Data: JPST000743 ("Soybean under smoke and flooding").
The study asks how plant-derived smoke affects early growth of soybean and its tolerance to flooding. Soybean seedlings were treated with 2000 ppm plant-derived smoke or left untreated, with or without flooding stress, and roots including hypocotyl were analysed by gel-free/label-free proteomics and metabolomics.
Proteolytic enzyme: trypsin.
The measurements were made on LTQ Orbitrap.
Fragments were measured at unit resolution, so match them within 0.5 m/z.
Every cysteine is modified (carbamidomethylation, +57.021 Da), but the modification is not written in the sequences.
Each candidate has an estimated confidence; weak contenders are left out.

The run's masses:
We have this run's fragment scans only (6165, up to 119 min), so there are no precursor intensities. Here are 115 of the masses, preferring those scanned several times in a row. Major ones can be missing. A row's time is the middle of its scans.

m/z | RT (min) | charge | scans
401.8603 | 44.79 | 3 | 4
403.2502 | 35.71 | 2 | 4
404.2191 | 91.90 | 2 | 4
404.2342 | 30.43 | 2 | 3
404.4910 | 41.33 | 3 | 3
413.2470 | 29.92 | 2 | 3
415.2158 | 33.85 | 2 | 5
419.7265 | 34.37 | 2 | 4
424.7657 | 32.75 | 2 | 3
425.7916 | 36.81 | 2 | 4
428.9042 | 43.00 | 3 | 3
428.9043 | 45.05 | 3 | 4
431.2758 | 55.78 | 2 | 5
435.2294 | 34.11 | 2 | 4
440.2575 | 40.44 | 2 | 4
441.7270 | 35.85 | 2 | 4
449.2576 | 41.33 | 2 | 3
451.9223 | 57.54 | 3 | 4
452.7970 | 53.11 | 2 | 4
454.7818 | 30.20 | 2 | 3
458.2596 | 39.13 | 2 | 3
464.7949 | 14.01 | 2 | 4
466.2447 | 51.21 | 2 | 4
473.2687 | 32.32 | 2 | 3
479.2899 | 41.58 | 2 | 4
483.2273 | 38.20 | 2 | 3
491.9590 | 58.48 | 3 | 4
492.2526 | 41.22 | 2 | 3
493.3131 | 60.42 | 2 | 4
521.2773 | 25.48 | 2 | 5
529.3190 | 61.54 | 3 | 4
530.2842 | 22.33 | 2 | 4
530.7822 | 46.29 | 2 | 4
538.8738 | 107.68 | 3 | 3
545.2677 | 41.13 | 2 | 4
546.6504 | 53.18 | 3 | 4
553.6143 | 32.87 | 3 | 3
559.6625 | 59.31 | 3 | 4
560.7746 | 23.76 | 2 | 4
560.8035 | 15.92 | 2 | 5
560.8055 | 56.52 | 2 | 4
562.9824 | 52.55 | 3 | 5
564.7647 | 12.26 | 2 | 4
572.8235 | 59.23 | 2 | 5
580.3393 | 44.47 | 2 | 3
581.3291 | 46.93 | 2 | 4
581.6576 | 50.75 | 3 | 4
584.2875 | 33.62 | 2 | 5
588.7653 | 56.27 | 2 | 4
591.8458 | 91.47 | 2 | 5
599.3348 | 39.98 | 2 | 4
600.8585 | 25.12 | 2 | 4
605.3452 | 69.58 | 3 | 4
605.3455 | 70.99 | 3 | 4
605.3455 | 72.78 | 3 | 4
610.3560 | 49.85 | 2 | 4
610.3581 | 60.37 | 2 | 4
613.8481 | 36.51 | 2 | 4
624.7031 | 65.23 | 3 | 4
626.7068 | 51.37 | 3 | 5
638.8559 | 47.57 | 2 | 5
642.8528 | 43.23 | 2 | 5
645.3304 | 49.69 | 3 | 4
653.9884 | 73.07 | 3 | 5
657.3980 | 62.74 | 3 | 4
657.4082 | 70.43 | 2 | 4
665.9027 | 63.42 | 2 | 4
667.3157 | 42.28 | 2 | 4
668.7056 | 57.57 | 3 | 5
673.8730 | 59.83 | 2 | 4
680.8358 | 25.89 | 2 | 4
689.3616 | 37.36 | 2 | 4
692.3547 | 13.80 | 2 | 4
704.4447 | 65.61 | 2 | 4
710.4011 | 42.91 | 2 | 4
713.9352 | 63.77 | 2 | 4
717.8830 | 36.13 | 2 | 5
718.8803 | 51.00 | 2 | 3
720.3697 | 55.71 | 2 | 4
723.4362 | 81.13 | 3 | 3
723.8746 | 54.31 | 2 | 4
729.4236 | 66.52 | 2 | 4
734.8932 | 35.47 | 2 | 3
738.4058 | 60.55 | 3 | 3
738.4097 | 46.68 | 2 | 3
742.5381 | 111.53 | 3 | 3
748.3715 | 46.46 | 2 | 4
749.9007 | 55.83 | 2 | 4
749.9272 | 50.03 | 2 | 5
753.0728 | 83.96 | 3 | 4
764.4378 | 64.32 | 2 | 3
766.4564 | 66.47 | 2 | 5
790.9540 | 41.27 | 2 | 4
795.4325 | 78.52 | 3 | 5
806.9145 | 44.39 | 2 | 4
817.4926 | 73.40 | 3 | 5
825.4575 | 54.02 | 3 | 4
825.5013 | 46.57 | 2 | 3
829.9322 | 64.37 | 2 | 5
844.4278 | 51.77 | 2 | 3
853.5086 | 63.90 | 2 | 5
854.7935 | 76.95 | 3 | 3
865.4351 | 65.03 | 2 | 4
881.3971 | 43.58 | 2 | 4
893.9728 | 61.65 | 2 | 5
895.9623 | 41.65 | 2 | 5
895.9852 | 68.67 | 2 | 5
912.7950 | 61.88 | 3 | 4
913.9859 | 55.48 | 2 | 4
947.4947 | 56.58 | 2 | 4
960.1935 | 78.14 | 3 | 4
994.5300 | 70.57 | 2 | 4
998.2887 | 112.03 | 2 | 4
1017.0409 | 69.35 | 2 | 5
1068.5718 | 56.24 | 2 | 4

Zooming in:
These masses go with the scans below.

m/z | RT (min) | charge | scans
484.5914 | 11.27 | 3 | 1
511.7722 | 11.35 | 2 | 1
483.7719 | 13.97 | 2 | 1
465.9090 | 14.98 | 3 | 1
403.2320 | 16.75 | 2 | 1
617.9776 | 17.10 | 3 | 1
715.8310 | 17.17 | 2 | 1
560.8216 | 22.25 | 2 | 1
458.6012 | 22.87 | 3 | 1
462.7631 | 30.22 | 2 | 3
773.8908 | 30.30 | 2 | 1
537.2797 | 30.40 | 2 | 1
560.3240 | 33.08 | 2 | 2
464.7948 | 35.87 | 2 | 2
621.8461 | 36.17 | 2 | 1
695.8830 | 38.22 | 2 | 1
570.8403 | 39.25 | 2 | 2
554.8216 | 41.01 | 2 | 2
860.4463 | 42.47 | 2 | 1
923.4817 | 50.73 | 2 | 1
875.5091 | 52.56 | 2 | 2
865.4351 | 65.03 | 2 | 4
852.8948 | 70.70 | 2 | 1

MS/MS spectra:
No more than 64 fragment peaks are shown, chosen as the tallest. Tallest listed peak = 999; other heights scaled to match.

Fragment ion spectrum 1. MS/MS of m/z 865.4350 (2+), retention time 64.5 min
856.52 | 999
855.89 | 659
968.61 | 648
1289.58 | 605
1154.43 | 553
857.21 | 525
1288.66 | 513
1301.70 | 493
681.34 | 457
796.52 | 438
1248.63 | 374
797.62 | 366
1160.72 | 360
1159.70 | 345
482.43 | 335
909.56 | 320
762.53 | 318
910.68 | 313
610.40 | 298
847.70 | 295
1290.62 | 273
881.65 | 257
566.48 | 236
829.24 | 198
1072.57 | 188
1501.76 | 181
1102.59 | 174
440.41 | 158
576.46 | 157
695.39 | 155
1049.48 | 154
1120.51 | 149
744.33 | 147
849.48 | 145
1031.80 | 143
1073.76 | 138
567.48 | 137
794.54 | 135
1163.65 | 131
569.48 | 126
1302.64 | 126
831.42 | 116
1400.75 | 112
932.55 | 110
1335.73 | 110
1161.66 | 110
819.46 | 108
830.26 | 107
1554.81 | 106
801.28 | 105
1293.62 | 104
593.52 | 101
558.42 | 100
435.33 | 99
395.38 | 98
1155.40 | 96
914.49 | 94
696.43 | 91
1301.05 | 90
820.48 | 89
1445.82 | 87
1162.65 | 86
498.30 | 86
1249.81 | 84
Call: PMTVFWSSLAQSFTK [99%]
Identified fragments: 395.38 is y3, 482.43 is y4, 610.40 is y5, 681.34 is y6, 794.54 is y7, 881.65 is y8, 968.61 is y9, 1154.43 is y10, 1301.70 is y11, 1400.75 is y12, 1501.76 is y13, 576.46 is b5, 762.53 is b6, 849.48 is b7, 1049.48 is b9, 1120.51 is b10, 1248.63 is b11, 1335.73 is b12, 558.42 is b5-H2O, 744.33 is b6-H2O, 831.42 is b7-H2O, 1102.59 is b10-H2O, 856.52 is p-H2O 2+, 1155.40 is y10 isotope, 1249.81 is b11 isotope, 1302.64 is y11 isotope

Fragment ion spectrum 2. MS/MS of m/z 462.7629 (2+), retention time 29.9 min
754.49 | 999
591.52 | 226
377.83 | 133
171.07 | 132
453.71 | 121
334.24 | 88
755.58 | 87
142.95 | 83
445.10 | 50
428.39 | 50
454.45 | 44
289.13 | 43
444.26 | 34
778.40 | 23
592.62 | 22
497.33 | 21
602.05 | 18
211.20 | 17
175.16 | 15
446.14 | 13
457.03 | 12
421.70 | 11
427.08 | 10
Call: GLYYPIAK [98%]
Identified fragments: 428.39 is y4, 591.52 is y5, 754.49 is y6, 377.83 is y6 2+, 171.07 is b2, 334.24 is b3, 497.33 is b4, 778.40 is b7, 453.71 is p-H2O 2+, 592.62 is y5 isotope, 755.58 is y6 isotope

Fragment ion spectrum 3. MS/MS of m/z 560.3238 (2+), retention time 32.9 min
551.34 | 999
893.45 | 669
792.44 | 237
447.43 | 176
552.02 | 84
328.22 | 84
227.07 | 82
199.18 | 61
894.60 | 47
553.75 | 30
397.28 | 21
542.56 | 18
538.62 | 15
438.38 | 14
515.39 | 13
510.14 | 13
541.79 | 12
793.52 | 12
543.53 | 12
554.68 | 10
Call: LITPNALSYK [80%]
Identified fragments: 792.44 is y7, 893.45 is y8, 447.43 is y8 2+, 227.07 is b2, 328.22 is b3, 199.18 is a2, 551.34 is p-H2O 2+, 894.60 is y8 isotope

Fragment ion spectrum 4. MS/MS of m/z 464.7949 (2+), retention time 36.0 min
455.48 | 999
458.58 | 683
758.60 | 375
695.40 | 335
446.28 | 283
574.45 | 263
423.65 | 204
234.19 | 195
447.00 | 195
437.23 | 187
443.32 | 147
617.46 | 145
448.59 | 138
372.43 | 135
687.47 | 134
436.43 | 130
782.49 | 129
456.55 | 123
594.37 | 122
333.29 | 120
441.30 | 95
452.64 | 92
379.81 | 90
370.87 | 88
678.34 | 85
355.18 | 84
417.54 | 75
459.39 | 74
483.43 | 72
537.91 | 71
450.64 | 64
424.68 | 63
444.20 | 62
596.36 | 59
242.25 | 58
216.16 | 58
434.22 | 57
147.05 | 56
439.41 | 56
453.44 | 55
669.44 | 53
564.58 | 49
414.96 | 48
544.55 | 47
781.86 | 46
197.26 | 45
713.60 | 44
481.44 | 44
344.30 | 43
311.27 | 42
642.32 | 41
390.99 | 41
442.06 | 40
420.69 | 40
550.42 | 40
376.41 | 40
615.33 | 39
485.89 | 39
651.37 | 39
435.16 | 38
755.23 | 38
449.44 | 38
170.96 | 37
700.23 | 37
Call: GLALQLVSK [99%]
Identified fragments: 147.05 is y1, 234.19 is y2, 333.29 is y3, 446.28 is y4, 574.45 is y5, 687.47 is y6, 758.60 is y7, 379.81 is y7 2+, 436.43 is y8 2+, 242.25 is b3, 355.18 is b4, 483.43 is b5, 596.36 is b6, 695.40 is b7, 782.49 is b8, 216.16 is y2-H2O, 669.44 is y6-H2O, 678.34 is b7-NH3, 455.48 is p-H2O 2+

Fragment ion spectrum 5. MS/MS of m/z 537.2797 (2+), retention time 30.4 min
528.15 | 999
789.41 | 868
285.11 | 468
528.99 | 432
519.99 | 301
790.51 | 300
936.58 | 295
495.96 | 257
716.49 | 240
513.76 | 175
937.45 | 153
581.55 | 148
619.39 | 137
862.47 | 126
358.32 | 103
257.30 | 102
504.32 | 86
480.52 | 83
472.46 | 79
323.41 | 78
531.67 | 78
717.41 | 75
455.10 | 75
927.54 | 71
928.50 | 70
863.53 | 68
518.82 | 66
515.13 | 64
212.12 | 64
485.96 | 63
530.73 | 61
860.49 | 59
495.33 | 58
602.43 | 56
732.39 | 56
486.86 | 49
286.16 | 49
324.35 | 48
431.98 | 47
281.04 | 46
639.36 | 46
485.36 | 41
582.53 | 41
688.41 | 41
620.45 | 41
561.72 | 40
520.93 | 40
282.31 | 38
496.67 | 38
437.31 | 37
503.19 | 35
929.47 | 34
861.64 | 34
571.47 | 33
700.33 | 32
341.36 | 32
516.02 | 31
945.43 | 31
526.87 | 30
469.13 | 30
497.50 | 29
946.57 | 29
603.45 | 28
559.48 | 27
Call: HFGLFNPNK [99%]
Identified fragments: 358.32 is y3, 472.46 is y4, 619.39 is y5, 732.39 is y6, 789.41 is y7, 936.58 is y8, 285.11 is b2, 716.49 is b6, 927.54 is b8, 437.31 is b4-H2O, 257.30 is a2, 528.15 is p-H2O 2+, 620.45 is y5 isotope, 717.41 is b6 isotope, 790.51 is y7 isotope, 937.45 is y8 isotope

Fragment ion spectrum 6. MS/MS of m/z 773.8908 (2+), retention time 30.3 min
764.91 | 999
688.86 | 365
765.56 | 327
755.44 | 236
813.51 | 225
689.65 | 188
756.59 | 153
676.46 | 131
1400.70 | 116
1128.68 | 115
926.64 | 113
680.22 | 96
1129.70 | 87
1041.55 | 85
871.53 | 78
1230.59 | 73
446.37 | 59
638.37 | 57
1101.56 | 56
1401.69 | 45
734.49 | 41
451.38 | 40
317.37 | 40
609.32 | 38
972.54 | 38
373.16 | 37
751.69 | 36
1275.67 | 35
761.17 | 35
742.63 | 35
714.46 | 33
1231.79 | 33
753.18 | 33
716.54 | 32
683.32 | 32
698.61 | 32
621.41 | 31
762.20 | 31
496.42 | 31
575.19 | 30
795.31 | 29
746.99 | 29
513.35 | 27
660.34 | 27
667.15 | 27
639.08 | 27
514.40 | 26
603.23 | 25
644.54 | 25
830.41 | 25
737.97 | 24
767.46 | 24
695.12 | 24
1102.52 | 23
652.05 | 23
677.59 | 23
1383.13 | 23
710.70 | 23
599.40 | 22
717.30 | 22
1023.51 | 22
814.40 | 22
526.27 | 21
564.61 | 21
Call: AVTFSDLHTEEGIK [99%]
Identified fragments: 317.37 is y3, 446.37 is y4, 676.46 is y6, 813.51 is y7, 926.64 is y8, 1041.55 is y9, 1128.68 is y10, 1275.67 is y11, 638.37 is y11 2+, 688.86 is y12 2+, 621.41 is b6, 734.49 is b7, 871.53 is b8, 972.54 is b9, 1101.56 is b10, 1230.59 is b11, 1400.70 is b13, 1023.51 is y9-H2O, 680.22 is y12-H2O 2+, 716.54 is b7-H2O, 764.91 is p-H2O 2+, 677.59 is y6 isotope, 814.40 is y7 isotope, 1102.52 is b10 isotope, 1129.70 is y10 isotope, 1231.79 is b11 isotope, 1401.69 is b13 isotope

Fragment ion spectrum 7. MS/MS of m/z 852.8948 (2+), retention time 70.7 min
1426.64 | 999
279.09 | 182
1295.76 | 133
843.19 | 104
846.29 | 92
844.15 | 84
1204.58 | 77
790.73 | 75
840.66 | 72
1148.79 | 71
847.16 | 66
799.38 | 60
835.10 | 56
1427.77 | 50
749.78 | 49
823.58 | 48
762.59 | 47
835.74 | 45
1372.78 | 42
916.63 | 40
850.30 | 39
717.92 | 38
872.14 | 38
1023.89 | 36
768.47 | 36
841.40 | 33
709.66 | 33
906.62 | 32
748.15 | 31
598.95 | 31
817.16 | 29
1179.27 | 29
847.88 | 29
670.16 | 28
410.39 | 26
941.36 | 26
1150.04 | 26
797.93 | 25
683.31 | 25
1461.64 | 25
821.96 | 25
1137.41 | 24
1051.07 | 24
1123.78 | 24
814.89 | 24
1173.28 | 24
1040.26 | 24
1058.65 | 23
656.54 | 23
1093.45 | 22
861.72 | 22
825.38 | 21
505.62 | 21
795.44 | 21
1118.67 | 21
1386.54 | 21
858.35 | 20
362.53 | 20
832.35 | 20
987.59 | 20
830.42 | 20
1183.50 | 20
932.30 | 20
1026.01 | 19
Call: no peptide assigned

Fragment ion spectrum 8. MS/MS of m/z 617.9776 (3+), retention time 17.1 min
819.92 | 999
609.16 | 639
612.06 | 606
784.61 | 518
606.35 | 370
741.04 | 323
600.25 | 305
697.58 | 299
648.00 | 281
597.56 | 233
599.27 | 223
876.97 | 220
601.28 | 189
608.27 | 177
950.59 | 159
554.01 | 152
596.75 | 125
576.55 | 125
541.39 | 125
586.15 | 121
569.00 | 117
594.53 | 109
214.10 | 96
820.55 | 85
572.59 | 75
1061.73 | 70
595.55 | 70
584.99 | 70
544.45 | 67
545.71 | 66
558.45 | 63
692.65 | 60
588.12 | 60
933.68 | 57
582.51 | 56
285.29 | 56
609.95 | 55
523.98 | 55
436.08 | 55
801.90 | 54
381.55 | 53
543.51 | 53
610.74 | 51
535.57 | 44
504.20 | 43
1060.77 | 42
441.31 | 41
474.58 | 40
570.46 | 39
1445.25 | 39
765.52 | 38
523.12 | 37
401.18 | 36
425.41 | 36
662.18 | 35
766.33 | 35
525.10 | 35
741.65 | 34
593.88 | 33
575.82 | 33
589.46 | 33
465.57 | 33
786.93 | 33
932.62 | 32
Call: VNASSVTGSQRPSYPSSK [99%]
Identified fragments: 765.52 is y7, 569.00 is y10 2+, 597.56 is y11 2+, 648.00 is y12 2+, 697.58 is y13 2+, 741.04 is y14 2+, 784.61 is y15 2+, 819.92 is y16 2+, 876.97 is y17 2+, 214.10 is b2, 285.29 is b3, 558.45 is b6, 544.45 is b11 2+, 401.18 is y4-NH3, 441.31 is b5-H2O, 612.06 is p-H2O 3+

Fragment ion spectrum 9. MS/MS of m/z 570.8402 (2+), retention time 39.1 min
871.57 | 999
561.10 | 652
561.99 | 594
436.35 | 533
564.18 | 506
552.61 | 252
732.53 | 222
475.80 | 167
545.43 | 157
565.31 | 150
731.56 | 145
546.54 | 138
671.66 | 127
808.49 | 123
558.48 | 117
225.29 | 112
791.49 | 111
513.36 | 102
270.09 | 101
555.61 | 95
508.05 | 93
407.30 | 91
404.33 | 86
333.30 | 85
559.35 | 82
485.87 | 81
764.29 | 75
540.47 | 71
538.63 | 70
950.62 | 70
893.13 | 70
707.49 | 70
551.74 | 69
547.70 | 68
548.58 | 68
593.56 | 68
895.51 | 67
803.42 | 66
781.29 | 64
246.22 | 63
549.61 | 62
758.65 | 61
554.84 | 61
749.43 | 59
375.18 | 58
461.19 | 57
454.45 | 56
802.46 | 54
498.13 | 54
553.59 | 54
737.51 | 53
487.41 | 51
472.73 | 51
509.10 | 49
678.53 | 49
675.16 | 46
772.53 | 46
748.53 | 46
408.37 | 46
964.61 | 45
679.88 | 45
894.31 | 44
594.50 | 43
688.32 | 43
Call: GLVPVLSAASAR [99%]
Identified fragments: 246.22 is y2, 333.30 is y3, 404.33 is y4, 871.57 is y9, 436.35 is y9 2+, 485.87 is y10 2+, 270.09 is b3, 737.51 is b8, 808.49 is b9, 895.51 is b10

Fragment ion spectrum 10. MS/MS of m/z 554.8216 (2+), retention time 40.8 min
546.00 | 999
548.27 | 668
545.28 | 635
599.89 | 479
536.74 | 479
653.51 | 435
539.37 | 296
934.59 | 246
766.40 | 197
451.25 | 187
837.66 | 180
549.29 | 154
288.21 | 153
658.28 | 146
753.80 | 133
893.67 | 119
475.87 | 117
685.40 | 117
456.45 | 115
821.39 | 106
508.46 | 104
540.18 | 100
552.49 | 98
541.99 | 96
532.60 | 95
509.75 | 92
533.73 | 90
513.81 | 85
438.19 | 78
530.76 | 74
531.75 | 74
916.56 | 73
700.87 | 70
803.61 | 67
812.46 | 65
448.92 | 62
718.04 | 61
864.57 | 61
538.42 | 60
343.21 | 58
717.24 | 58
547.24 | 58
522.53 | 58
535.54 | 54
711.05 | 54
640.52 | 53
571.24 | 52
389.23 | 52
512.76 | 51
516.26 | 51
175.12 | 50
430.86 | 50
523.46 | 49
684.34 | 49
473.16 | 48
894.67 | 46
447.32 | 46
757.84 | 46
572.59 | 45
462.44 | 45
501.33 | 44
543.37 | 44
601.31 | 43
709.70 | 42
Call: GTIALTTYLR [99%]
Identified fragments: 175.12 is y1, 288.21 is y2, 451.25 is y3, 552.49 is y4, 653.51 is y5, 766.40 is y6, 837.66 is y7, 475.87 is y8 2+, 343.21 is b4, 456.45 is b5, 658.28 is b7, 821.39 is b8, 934.59 is b9, 438.19 is b5-H2O, 539.37 is b6-H2O, 640.52 is b7-H2O, 803.61 is b8-H2O, 916.56 is b9-H2O, 546.00 is p-H2O 2+, 540.18 is b6-H2O isotope

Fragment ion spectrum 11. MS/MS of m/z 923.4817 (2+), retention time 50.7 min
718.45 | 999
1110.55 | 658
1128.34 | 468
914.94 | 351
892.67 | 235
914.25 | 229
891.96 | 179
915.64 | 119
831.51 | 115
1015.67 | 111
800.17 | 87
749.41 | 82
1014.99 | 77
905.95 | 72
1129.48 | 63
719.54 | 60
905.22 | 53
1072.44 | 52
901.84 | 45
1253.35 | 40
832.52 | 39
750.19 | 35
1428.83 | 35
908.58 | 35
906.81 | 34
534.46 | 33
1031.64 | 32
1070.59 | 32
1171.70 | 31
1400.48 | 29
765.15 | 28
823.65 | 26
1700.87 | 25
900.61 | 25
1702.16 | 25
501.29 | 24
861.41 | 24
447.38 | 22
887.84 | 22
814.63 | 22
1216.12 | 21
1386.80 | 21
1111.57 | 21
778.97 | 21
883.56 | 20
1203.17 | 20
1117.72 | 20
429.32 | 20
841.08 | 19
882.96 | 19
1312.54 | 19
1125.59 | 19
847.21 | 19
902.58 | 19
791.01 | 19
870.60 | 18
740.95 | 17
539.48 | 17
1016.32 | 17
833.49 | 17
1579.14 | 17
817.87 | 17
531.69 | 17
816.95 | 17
Call: (+42.01)-AATTLVSEVTLPSSSGQR [90%]
Identified fragments: 447.38 is y4, 534.46 is y5, 718.45 is y7, 831.51 is y8, 1031.64 is y10, 1015.67 is b10, 1128.34 is b11, 814.63 is y8-NH3, 1110.55 is b11-H2O, 914.94 is p-H2O 2+, 719.54 is y7 isotope, 832.52 is y8 isotope, 1111.57 is b11-H2O isotope, 1129.48 is b11 isotope

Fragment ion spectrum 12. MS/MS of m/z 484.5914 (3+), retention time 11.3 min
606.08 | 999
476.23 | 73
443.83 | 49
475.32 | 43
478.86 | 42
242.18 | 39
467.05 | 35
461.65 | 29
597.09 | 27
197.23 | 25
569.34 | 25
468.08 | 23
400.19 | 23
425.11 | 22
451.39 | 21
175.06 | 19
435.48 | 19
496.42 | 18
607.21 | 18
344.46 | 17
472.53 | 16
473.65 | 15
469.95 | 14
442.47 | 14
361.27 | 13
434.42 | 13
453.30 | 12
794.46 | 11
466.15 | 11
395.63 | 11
Call: IKPAGHEDSGVVSR [99%]
Identified fragments: 606.08 is y12 2+, 242.18 is b2, 478.86 is p-H2O 3+

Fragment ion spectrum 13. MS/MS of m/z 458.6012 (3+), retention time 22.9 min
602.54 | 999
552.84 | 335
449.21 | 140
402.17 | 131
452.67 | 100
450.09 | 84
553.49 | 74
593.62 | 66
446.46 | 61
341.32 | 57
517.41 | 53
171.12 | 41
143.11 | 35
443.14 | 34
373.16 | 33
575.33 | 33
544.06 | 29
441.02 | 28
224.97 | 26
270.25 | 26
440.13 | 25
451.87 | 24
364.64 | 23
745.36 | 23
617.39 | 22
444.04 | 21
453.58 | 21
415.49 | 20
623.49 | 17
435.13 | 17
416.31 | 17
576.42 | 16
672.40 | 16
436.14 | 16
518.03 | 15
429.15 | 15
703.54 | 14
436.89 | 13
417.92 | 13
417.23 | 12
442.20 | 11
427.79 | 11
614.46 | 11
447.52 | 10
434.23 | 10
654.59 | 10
Call: GIVANLHAEKPPK [45%] / GLVANLHAEKPPK [45%]
Leucine and isoleucine cannot be told apart here.
Identified fragments for the leading candidate: 552.84 is y10 2+, 602.54 is y11 2+, 402.17 is y11 3+, 270.25 is b3, 143.11 is a2, 452.67 is p-H2O 3+

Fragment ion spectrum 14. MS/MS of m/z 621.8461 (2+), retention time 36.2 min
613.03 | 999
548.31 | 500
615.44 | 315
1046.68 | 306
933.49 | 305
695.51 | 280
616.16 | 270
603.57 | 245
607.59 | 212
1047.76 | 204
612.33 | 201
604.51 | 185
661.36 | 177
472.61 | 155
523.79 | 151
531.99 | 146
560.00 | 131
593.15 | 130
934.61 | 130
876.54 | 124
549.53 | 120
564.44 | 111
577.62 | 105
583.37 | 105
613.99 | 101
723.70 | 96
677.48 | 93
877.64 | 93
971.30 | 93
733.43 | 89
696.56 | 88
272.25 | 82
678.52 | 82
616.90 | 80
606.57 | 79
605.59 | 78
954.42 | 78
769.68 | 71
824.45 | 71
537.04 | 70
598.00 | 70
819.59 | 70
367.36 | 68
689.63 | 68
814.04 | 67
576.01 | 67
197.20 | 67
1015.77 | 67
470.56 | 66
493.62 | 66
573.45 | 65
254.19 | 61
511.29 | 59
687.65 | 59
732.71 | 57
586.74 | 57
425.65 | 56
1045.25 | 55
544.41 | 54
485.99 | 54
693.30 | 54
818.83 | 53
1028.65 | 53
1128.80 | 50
Call: none found

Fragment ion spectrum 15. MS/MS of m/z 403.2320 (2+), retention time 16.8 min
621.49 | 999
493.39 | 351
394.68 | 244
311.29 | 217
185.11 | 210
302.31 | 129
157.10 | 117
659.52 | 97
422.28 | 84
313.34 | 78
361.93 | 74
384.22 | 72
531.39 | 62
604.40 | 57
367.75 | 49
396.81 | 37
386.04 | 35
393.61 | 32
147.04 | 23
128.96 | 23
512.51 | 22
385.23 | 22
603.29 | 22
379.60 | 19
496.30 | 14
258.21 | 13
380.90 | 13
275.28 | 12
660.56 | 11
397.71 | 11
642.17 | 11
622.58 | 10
Call: ALQAFQK [99%]
Identified fragments: 147.04 is y1, 275.28 is y2, 422.28 is y3, 493.39 is y4, 621.49 is y5, 311.29 is y5 2+, 367.75 is y6 2+, 185.11 is b2, 313.34 is b3, 384.22 is b4, 531.39 is b5, 659.52 is b6, 604.40 is y5-NH3, 157.10 is a2, 385.23 is b4 isotope, 622.58 is y5 isotope, 660.56 is b6 isotope

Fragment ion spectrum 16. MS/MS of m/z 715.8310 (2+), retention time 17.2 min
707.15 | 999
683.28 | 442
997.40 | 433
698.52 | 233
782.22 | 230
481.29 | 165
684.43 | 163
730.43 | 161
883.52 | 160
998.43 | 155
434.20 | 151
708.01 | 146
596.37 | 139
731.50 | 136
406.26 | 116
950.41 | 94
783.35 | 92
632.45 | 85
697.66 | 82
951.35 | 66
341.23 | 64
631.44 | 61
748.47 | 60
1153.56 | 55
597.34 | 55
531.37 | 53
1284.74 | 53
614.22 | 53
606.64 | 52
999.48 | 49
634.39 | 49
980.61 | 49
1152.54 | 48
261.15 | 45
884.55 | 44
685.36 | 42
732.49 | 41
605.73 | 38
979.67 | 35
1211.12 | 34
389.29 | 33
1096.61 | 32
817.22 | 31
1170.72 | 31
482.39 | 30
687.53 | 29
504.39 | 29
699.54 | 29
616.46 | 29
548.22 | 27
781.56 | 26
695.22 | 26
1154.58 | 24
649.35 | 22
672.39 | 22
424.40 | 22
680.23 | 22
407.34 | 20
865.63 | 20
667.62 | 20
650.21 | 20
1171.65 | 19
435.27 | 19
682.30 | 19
Call: YGGGVNTVSDGYNK [99%]
Identified fragments: 261.15 is y2, 424.40 is y3, 481.29 is y4, 596.37 is y5, 683.28 is y6, 782.22 is y7, 883.52 is y8, 997.40 is y9, 1096.61 is y10, 634.39 is y13 2+, 434.20 is b5, 548.22 is b6, 649.35 is b7, 748.47 is b8, 950.41 is b10, 1284.74 is b13, 531.37 is b6-NH3, 632.45 is b7-NH3, 730.43 is b8-H2O, 1152.54 is b12-H2O, 406.26 is a5 or y3-H2O, 707.15 is p-H2O 2+, 435.27 is b5 isotope, 482.39 is y4 isotope, 597.34 is y5 isotope, 684.43 is y6 isotope, 783.35 is y7 isotope, 884.55 is y8 isotope, 951.35 is b10 isotope, 998.43 is y9 isotope

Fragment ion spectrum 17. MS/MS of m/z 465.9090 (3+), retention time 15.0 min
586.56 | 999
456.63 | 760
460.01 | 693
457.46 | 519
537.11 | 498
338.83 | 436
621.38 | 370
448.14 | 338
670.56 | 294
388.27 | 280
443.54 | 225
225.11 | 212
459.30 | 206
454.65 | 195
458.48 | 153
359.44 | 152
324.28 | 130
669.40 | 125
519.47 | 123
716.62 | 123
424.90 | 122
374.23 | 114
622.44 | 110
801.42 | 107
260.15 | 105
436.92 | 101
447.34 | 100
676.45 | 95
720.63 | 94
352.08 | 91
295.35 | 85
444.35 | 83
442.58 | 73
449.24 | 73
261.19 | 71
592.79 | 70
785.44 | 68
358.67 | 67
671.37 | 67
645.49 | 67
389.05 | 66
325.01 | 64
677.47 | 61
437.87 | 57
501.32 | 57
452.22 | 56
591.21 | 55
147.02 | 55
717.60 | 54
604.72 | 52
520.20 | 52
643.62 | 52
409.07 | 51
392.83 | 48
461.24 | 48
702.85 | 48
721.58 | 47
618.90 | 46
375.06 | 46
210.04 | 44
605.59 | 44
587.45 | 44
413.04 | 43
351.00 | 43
Call: SHVASGHVYVPSR [99%]
Identified fragments: 359.44 is y3, 621.38 is y5, 720.63 is y6, 501.32 is y9 2+, 537.11 is y10 2+, 586.56 is y11 2+, 225.11 is b2, 324.28 is b3, 676.45 is b7, 338.83 is b7 2+, 388.27 is b8 2+, 519.47 is b10 2+, 460.01 is p-H2O 3+, 622.44 is y5 isotope, 721.58 is y6 isotope

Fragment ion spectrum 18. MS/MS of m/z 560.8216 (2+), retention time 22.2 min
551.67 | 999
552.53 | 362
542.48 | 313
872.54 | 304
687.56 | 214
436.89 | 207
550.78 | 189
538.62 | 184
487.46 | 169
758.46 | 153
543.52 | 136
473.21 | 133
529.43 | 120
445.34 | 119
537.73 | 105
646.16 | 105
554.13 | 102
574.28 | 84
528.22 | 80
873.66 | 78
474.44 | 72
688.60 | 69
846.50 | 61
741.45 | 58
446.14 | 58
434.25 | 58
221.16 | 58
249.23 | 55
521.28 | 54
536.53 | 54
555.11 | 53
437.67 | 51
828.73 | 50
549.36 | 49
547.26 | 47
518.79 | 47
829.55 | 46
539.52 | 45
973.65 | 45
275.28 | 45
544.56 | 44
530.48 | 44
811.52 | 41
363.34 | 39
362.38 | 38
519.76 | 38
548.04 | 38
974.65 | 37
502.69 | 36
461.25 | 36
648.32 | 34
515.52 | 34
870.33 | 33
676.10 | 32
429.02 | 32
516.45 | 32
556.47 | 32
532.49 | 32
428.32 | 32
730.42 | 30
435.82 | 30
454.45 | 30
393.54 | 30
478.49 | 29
Call: FTNALEAVKK [99%]
Identified fragments: 275.28 is y2, 445.34 is y4, 574.28 is y5, 687.56 is y6, 758.46 is y7, 872.54 is y8, 436.89 is y8 2+, 973.65 is y9, 487.46 is y9 2+, 249.23 is b2, 434.25 is b4, 547.26 is b5, 846.50 is b8, 741.45 is y7-NH3, 529.43 is b5-H2O, 730.42 is b7-NH3, 221.16 is a2, 648.32 is a6, 551.67 is p-H2O 2+, 530.48 is b5-H2O isotope, 688.60 is y6 isotope, 873.66 is y8 isotope

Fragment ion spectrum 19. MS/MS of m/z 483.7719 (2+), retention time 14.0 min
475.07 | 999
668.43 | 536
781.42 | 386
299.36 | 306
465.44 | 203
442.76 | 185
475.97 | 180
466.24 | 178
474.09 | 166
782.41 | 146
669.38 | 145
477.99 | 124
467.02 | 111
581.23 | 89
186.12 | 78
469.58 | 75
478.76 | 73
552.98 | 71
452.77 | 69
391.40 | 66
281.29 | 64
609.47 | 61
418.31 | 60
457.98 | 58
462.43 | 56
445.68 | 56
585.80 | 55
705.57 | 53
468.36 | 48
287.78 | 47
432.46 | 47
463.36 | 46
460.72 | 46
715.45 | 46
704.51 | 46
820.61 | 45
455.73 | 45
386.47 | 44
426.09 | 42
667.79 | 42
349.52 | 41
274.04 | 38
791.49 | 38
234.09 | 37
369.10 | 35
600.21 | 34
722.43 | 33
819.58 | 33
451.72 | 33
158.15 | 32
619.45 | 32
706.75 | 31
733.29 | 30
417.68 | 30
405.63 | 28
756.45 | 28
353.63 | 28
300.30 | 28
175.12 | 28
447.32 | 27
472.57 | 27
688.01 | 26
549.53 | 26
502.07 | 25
Call: NAISPHLSK [95%]
Identified fragments: 234.09 is y2, 581.23 is y5, 668.43 is y6, 781.42 is y7, 186.12 is b2, 299.36 is b3, 733.29 is b7, 281.29 is b3-H2O, 369.10 is b4-NH3, 465.44 is b5-H2O, 715.45 is b7-H2O, 158.15 is a2, 475.07 is p-H2O 2+, 669.38 is y6 isotope, 782.41 is y7 isotope

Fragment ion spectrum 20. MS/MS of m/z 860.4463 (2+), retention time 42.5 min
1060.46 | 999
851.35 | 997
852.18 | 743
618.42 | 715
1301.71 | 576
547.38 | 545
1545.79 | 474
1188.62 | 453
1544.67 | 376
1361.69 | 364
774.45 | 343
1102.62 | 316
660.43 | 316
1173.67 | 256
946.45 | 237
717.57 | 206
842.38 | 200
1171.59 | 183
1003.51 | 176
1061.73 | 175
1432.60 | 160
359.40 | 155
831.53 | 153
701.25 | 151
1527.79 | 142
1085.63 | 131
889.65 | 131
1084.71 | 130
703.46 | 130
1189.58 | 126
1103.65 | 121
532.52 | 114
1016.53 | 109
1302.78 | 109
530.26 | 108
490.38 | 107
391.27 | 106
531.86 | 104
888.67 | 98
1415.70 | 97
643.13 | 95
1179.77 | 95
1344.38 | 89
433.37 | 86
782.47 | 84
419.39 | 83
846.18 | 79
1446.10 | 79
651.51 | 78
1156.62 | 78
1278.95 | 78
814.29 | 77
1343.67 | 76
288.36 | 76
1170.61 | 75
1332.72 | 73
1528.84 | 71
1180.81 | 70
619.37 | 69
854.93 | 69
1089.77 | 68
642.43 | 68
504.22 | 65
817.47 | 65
Call: VGYVLQGNDGVAGMALR [99%]
Identified fragments: 288.36 is y2, 359.40 is y3, 490.38 is y4, 547.38 is y5, 618.42 is y6, 774.45 is y8, 889.65 is y9, 1060.46 is y11, 1188.62 is y12, 1301.71 is y13, 651.51 is y13 2+, 701.25 is y14 2+, 782.47 is y15 2+, 419.39 is b4, 532.52 is b5, 660.43 is b6, 831.53 is b8, 946.45 is b9, 1102.62 is b11, 1173.67 is b12, 1361.69 is b14, 1432.60 is b15, 1545.79 is b16, 1170.61 is y12-H2O, 1171.59 is y12-NH3, 642.43 is b6-H2O, 1085.63 is b11-NH3, 1156.62 is b12-NH3, 1343.67 is b14-H2O, 1415.70 is b15-NH3, 1527.79 is b16-H2O, 391.27 is a4, 504.22 is a5, 717.57 is y7 or b7, 1003.51 is y10 or b10, 851.35 is p-H2O 2+, 619.37 is y6 isotope, 1103.65 is b11 isotope, 1189.58 is y12 isotope, 1302.78 is y13 isotope

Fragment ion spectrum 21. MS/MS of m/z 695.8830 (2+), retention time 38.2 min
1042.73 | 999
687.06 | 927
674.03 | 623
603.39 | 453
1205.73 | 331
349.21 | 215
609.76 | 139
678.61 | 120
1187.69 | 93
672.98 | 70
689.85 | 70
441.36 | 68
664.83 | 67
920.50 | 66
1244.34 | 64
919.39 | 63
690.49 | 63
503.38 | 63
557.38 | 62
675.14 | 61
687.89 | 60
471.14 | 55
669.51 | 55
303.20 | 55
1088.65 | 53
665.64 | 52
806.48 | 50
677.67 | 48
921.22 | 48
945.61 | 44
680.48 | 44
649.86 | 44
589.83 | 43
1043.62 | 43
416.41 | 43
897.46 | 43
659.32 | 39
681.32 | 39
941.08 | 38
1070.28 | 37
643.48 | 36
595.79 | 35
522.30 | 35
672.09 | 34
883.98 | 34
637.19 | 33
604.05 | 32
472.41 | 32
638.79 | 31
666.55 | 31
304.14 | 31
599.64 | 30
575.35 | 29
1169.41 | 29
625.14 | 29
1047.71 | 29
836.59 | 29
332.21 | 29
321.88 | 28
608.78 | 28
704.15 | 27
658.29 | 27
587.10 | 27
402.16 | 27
Call: GQYPVETISIVGK [99%]
Identified fragments: 303.20 is y3, 416.41 is y4, 503.38 is y5, 945.61 is y9, 1042.73 is y10, 1205.73 is y11, 603.39 is y11 2+, 349.21 is b3, 1088.65 is b10, 1187.69 is b11, 332.21 is b3-NH3, 687.06 is p-H2O 2+, 1043.62 is y10 isotope

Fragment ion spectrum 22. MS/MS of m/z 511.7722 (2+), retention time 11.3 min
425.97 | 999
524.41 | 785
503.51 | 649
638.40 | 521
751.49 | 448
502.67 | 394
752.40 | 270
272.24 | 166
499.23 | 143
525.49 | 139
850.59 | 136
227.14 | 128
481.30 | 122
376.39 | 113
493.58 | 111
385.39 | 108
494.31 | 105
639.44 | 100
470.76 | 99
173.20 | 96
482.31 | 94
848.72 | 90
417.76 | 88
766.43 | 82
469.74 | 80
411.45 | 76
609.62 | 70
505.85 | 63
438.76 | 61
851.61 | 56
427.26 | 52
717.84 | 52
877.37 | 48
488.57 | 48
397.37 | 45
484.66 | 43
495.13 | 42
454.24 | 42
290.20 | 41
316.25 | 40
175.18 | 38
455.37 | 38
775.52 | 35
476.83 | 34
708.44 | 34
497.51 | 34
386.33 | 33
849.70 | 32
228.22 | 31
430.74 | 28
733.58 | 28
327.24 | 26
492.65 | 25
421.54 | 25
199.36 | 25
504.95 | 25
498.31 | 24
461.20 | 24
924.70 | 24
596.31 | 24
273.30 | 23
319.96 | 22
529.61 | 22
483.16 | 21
Call: TAVLNPHDR [99%]
Identified fragments: 175.18 is y1, 290.20 is y2, 427.26 is y3, 524.41 is y4, 638.40 is y5, 751.49 is y6, 376.39 is y6 2+, 850.59 is y7, 425.97 is y7 2+, 173.20 is b2, 272.24 is b3, 385.39 is b4, 481.30 is b5-H2O, 502.67 is p-H2O 2+, 386.33 is b4 isotope, 525.49 is y4 isotope, 639.44 is y5 isotope, 752.40 is y6 isotope, 851.61 is y7 isotope

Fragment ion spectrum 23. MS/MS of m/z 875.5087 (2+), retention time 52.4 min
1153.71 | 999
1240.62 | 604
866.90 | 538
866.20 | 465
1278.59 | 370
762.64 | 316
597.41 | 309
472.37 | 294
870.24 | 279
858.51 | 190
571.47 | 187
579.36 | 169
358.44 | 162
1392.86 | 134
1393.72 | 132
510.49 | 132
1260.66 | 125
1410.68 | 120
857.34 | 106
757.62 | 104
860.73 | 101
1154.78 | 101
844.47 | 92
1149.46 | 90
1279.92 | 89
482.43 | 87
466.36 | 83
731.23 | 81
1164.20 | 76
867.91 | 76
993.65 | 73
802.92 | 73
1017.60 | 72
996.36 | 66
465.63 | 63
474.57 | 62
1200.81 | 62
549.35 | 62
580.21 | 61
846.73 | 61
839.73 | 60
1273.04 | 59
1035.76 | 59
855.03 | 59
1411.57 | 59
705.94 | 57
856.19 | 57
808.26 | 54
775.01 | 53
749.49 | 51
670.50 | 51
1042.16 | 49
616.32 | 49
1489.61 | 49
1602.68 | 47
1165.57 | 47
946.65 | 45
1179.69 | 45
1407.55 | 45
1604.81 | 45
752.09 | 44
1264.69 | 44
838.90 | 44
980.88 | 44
Call: IILGLSPGELSVVNPNK [99%]
Identified fragments: 358.44 is y3, 472.37 is y4, 571.47 is y5, 670.50 is y6, 757.62 is y7, 1153.71 is y11, 1240.62 is y12, 1410.68 is y14, 705.94 is y14 2+, 762.64 is y15 2+, 510.49 is b5, 597.41 is b6, 993.65 is b10, 1179.69 is b12, 1278.59 is b13, 1392.86 is b14, 579.36 is b6-H2O, 1260.66 is b13-H2O, 482.43 is a5, 866.90 is p-H2O 2+, 580.21 is b6-H2O isotope, 1154.78 is y11 isotope, 1393.72 is b14 isotope, 1411.57 is y14 isotope

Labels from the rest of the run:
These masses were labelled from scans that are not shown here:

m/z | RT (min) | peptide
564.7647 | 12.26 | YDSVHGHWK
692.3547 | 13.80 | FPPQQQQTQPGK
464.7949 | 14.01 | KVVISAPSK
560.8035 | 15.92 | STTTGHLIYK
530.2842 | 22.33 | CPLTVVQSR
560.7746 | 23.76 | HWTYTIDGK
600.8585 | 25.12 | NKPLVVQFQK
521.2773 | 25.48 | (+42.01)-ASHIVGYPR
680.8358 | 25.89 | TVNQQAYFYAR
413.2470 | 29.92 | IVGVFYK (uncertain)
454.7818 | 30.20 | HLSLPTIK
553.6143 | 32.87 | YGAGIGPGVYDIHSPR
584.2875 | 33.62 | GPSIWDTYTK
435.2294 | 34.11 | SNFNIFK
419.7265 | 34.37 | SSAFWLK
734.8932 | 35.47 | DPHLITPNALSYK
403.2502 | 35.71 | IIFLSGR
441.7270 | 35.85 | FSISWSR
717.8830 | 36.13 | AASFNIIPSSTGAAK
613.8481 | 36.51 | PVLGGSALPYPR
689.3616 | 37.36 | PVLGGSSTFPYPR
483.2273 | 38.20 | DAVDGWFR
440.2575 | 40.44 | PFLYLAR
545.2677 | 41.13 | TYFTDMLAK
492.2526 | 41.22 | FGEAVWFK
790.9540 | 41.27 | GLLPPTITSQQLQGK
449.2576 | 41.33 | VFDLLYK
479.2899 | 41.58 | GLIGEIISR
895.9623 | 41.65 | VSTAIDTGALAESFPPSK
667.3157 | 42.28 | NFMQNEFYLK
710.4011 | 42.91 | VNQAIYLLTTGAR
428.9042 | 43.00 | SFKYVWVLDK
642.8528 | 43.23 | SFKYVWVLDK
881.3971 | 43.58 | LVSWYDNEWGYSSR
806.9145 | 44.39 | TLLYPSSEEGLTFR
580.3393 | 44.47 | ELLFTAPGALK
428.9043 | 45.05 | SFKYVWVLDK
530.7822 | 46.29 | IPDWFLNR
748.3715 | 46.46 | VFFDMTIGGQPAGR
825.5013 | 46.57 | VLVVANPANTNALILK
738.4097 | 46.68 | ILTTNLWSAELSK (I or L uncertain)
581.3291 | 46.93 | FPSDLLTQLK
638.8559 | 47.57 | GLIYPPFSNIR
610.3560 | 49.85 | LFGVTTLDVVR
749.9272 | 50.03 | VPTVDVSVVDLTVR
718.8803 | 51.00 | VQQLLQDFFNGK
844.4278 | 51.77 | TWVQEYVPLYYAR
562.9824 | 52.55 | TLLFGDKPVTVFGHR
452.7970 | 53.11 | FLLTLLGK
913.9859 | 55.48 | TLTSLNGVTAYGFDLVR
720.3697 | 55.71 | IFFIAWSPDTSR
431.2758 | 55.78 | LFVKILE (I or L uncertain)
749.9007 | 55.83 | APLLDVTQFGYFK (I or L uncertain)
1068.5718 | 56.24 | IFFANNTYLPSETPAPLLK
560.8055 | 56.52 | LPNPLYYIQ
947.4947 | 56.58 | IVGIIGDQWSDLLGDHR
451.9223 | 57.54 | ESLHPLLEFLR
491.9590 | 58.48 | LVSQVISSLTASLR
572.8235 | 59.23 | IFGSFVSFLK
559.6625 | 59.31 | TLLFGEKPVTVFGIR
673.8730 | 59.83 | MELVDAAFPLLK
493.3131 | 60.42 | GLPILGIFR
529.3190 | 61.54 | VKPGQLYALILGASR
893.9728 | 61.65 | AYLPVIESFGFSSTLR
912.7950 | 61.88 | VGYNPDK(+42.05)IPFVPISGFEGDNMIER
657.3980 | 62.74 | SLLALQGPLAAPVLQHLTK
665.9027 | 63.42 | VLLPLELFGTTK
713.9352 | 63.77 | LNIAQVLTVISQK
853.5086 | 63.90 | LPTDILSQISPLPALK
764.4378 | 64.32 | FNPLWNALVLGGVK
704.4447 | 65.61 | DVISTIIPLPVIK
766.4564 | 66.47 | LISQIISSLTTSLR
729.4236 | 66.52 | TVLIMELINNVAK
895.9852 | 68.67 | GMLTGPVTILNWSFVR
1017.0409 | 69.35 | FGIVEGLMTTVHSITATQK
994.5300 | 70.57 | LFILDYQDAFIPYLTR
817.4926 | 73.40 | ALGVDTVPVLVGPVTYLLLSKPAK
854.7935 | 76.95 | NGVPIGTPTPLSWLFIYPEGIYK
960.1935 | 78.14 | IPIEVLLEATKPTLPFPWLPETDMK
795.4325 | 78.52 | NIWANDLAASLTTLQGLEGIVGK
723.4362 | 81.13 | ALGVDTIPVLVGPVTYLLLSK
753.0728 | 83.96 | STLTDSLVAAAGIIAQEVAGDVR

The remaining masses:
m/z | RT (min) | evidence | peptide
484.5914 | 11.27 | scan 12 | IKPAGHEDSGVVSR
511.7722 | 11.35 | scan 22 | TAVLNPHDR
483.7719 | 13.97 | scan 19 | NAISPHLSK
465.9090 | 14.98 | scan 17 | SHVASGHVYVPSR
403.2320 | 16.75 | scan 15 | ALQAFQK
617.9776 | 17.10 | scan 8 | VNASSVTGSQRPSYPSSK
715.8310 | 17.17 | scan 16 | YGGGVNTVSDGYNK
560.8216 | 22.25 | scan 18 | FTNALEAVKK
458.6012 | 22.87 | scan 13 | GIVANLHAEKPPK (I or L uncertain)
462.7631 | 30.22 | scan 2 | GLYYPIAK
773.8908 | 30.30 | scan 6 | AVTFSDLHTEEGIK
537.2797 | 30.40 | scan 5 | HFGLFNPNK
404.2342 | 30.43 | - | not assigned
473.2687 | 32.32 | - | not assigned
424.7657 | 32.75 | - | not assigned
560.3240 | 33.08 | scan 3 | LITPNALSYK (uncertain)
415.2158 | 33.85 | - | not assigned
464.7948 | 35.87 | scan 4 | GLALQLVSK
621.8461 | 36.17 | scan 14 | not assigned
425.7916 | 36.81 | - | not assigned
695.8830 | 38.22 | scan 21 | GQYPVETISIVGK
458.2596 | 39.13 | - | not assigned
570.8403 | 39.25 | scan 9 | GLVPVLSAASAR
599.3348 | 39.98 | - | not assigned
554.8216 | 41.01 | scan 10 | GTIALTTYLR
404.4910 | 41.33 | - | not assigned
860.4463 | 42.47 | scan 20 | VGYVLQGNDGVAGMALR
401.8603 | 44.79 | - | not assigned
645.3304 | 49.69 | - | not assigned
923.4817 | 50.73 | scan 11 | (+42.01)-AATTLVSEVTLPSSSGQR
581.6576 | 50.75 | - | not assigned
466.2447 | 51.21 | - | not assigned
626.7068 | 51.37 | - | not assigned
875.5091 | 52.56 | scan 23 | IILGLSPGELSVVNPNK
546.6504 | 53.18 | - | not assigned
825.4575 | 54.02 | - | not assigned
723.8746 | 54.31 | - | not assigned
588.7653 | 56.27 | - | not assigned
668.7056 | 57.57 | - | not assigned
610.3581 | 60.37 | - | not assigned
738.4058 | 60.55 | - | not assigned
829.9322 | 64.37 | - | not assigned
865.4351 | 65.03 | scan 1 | PMTVFWSSLAQSFTK
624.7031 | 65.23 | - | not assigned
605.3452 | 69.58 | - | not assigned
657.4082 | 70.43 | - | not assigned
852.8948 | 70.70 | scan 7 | not assigned
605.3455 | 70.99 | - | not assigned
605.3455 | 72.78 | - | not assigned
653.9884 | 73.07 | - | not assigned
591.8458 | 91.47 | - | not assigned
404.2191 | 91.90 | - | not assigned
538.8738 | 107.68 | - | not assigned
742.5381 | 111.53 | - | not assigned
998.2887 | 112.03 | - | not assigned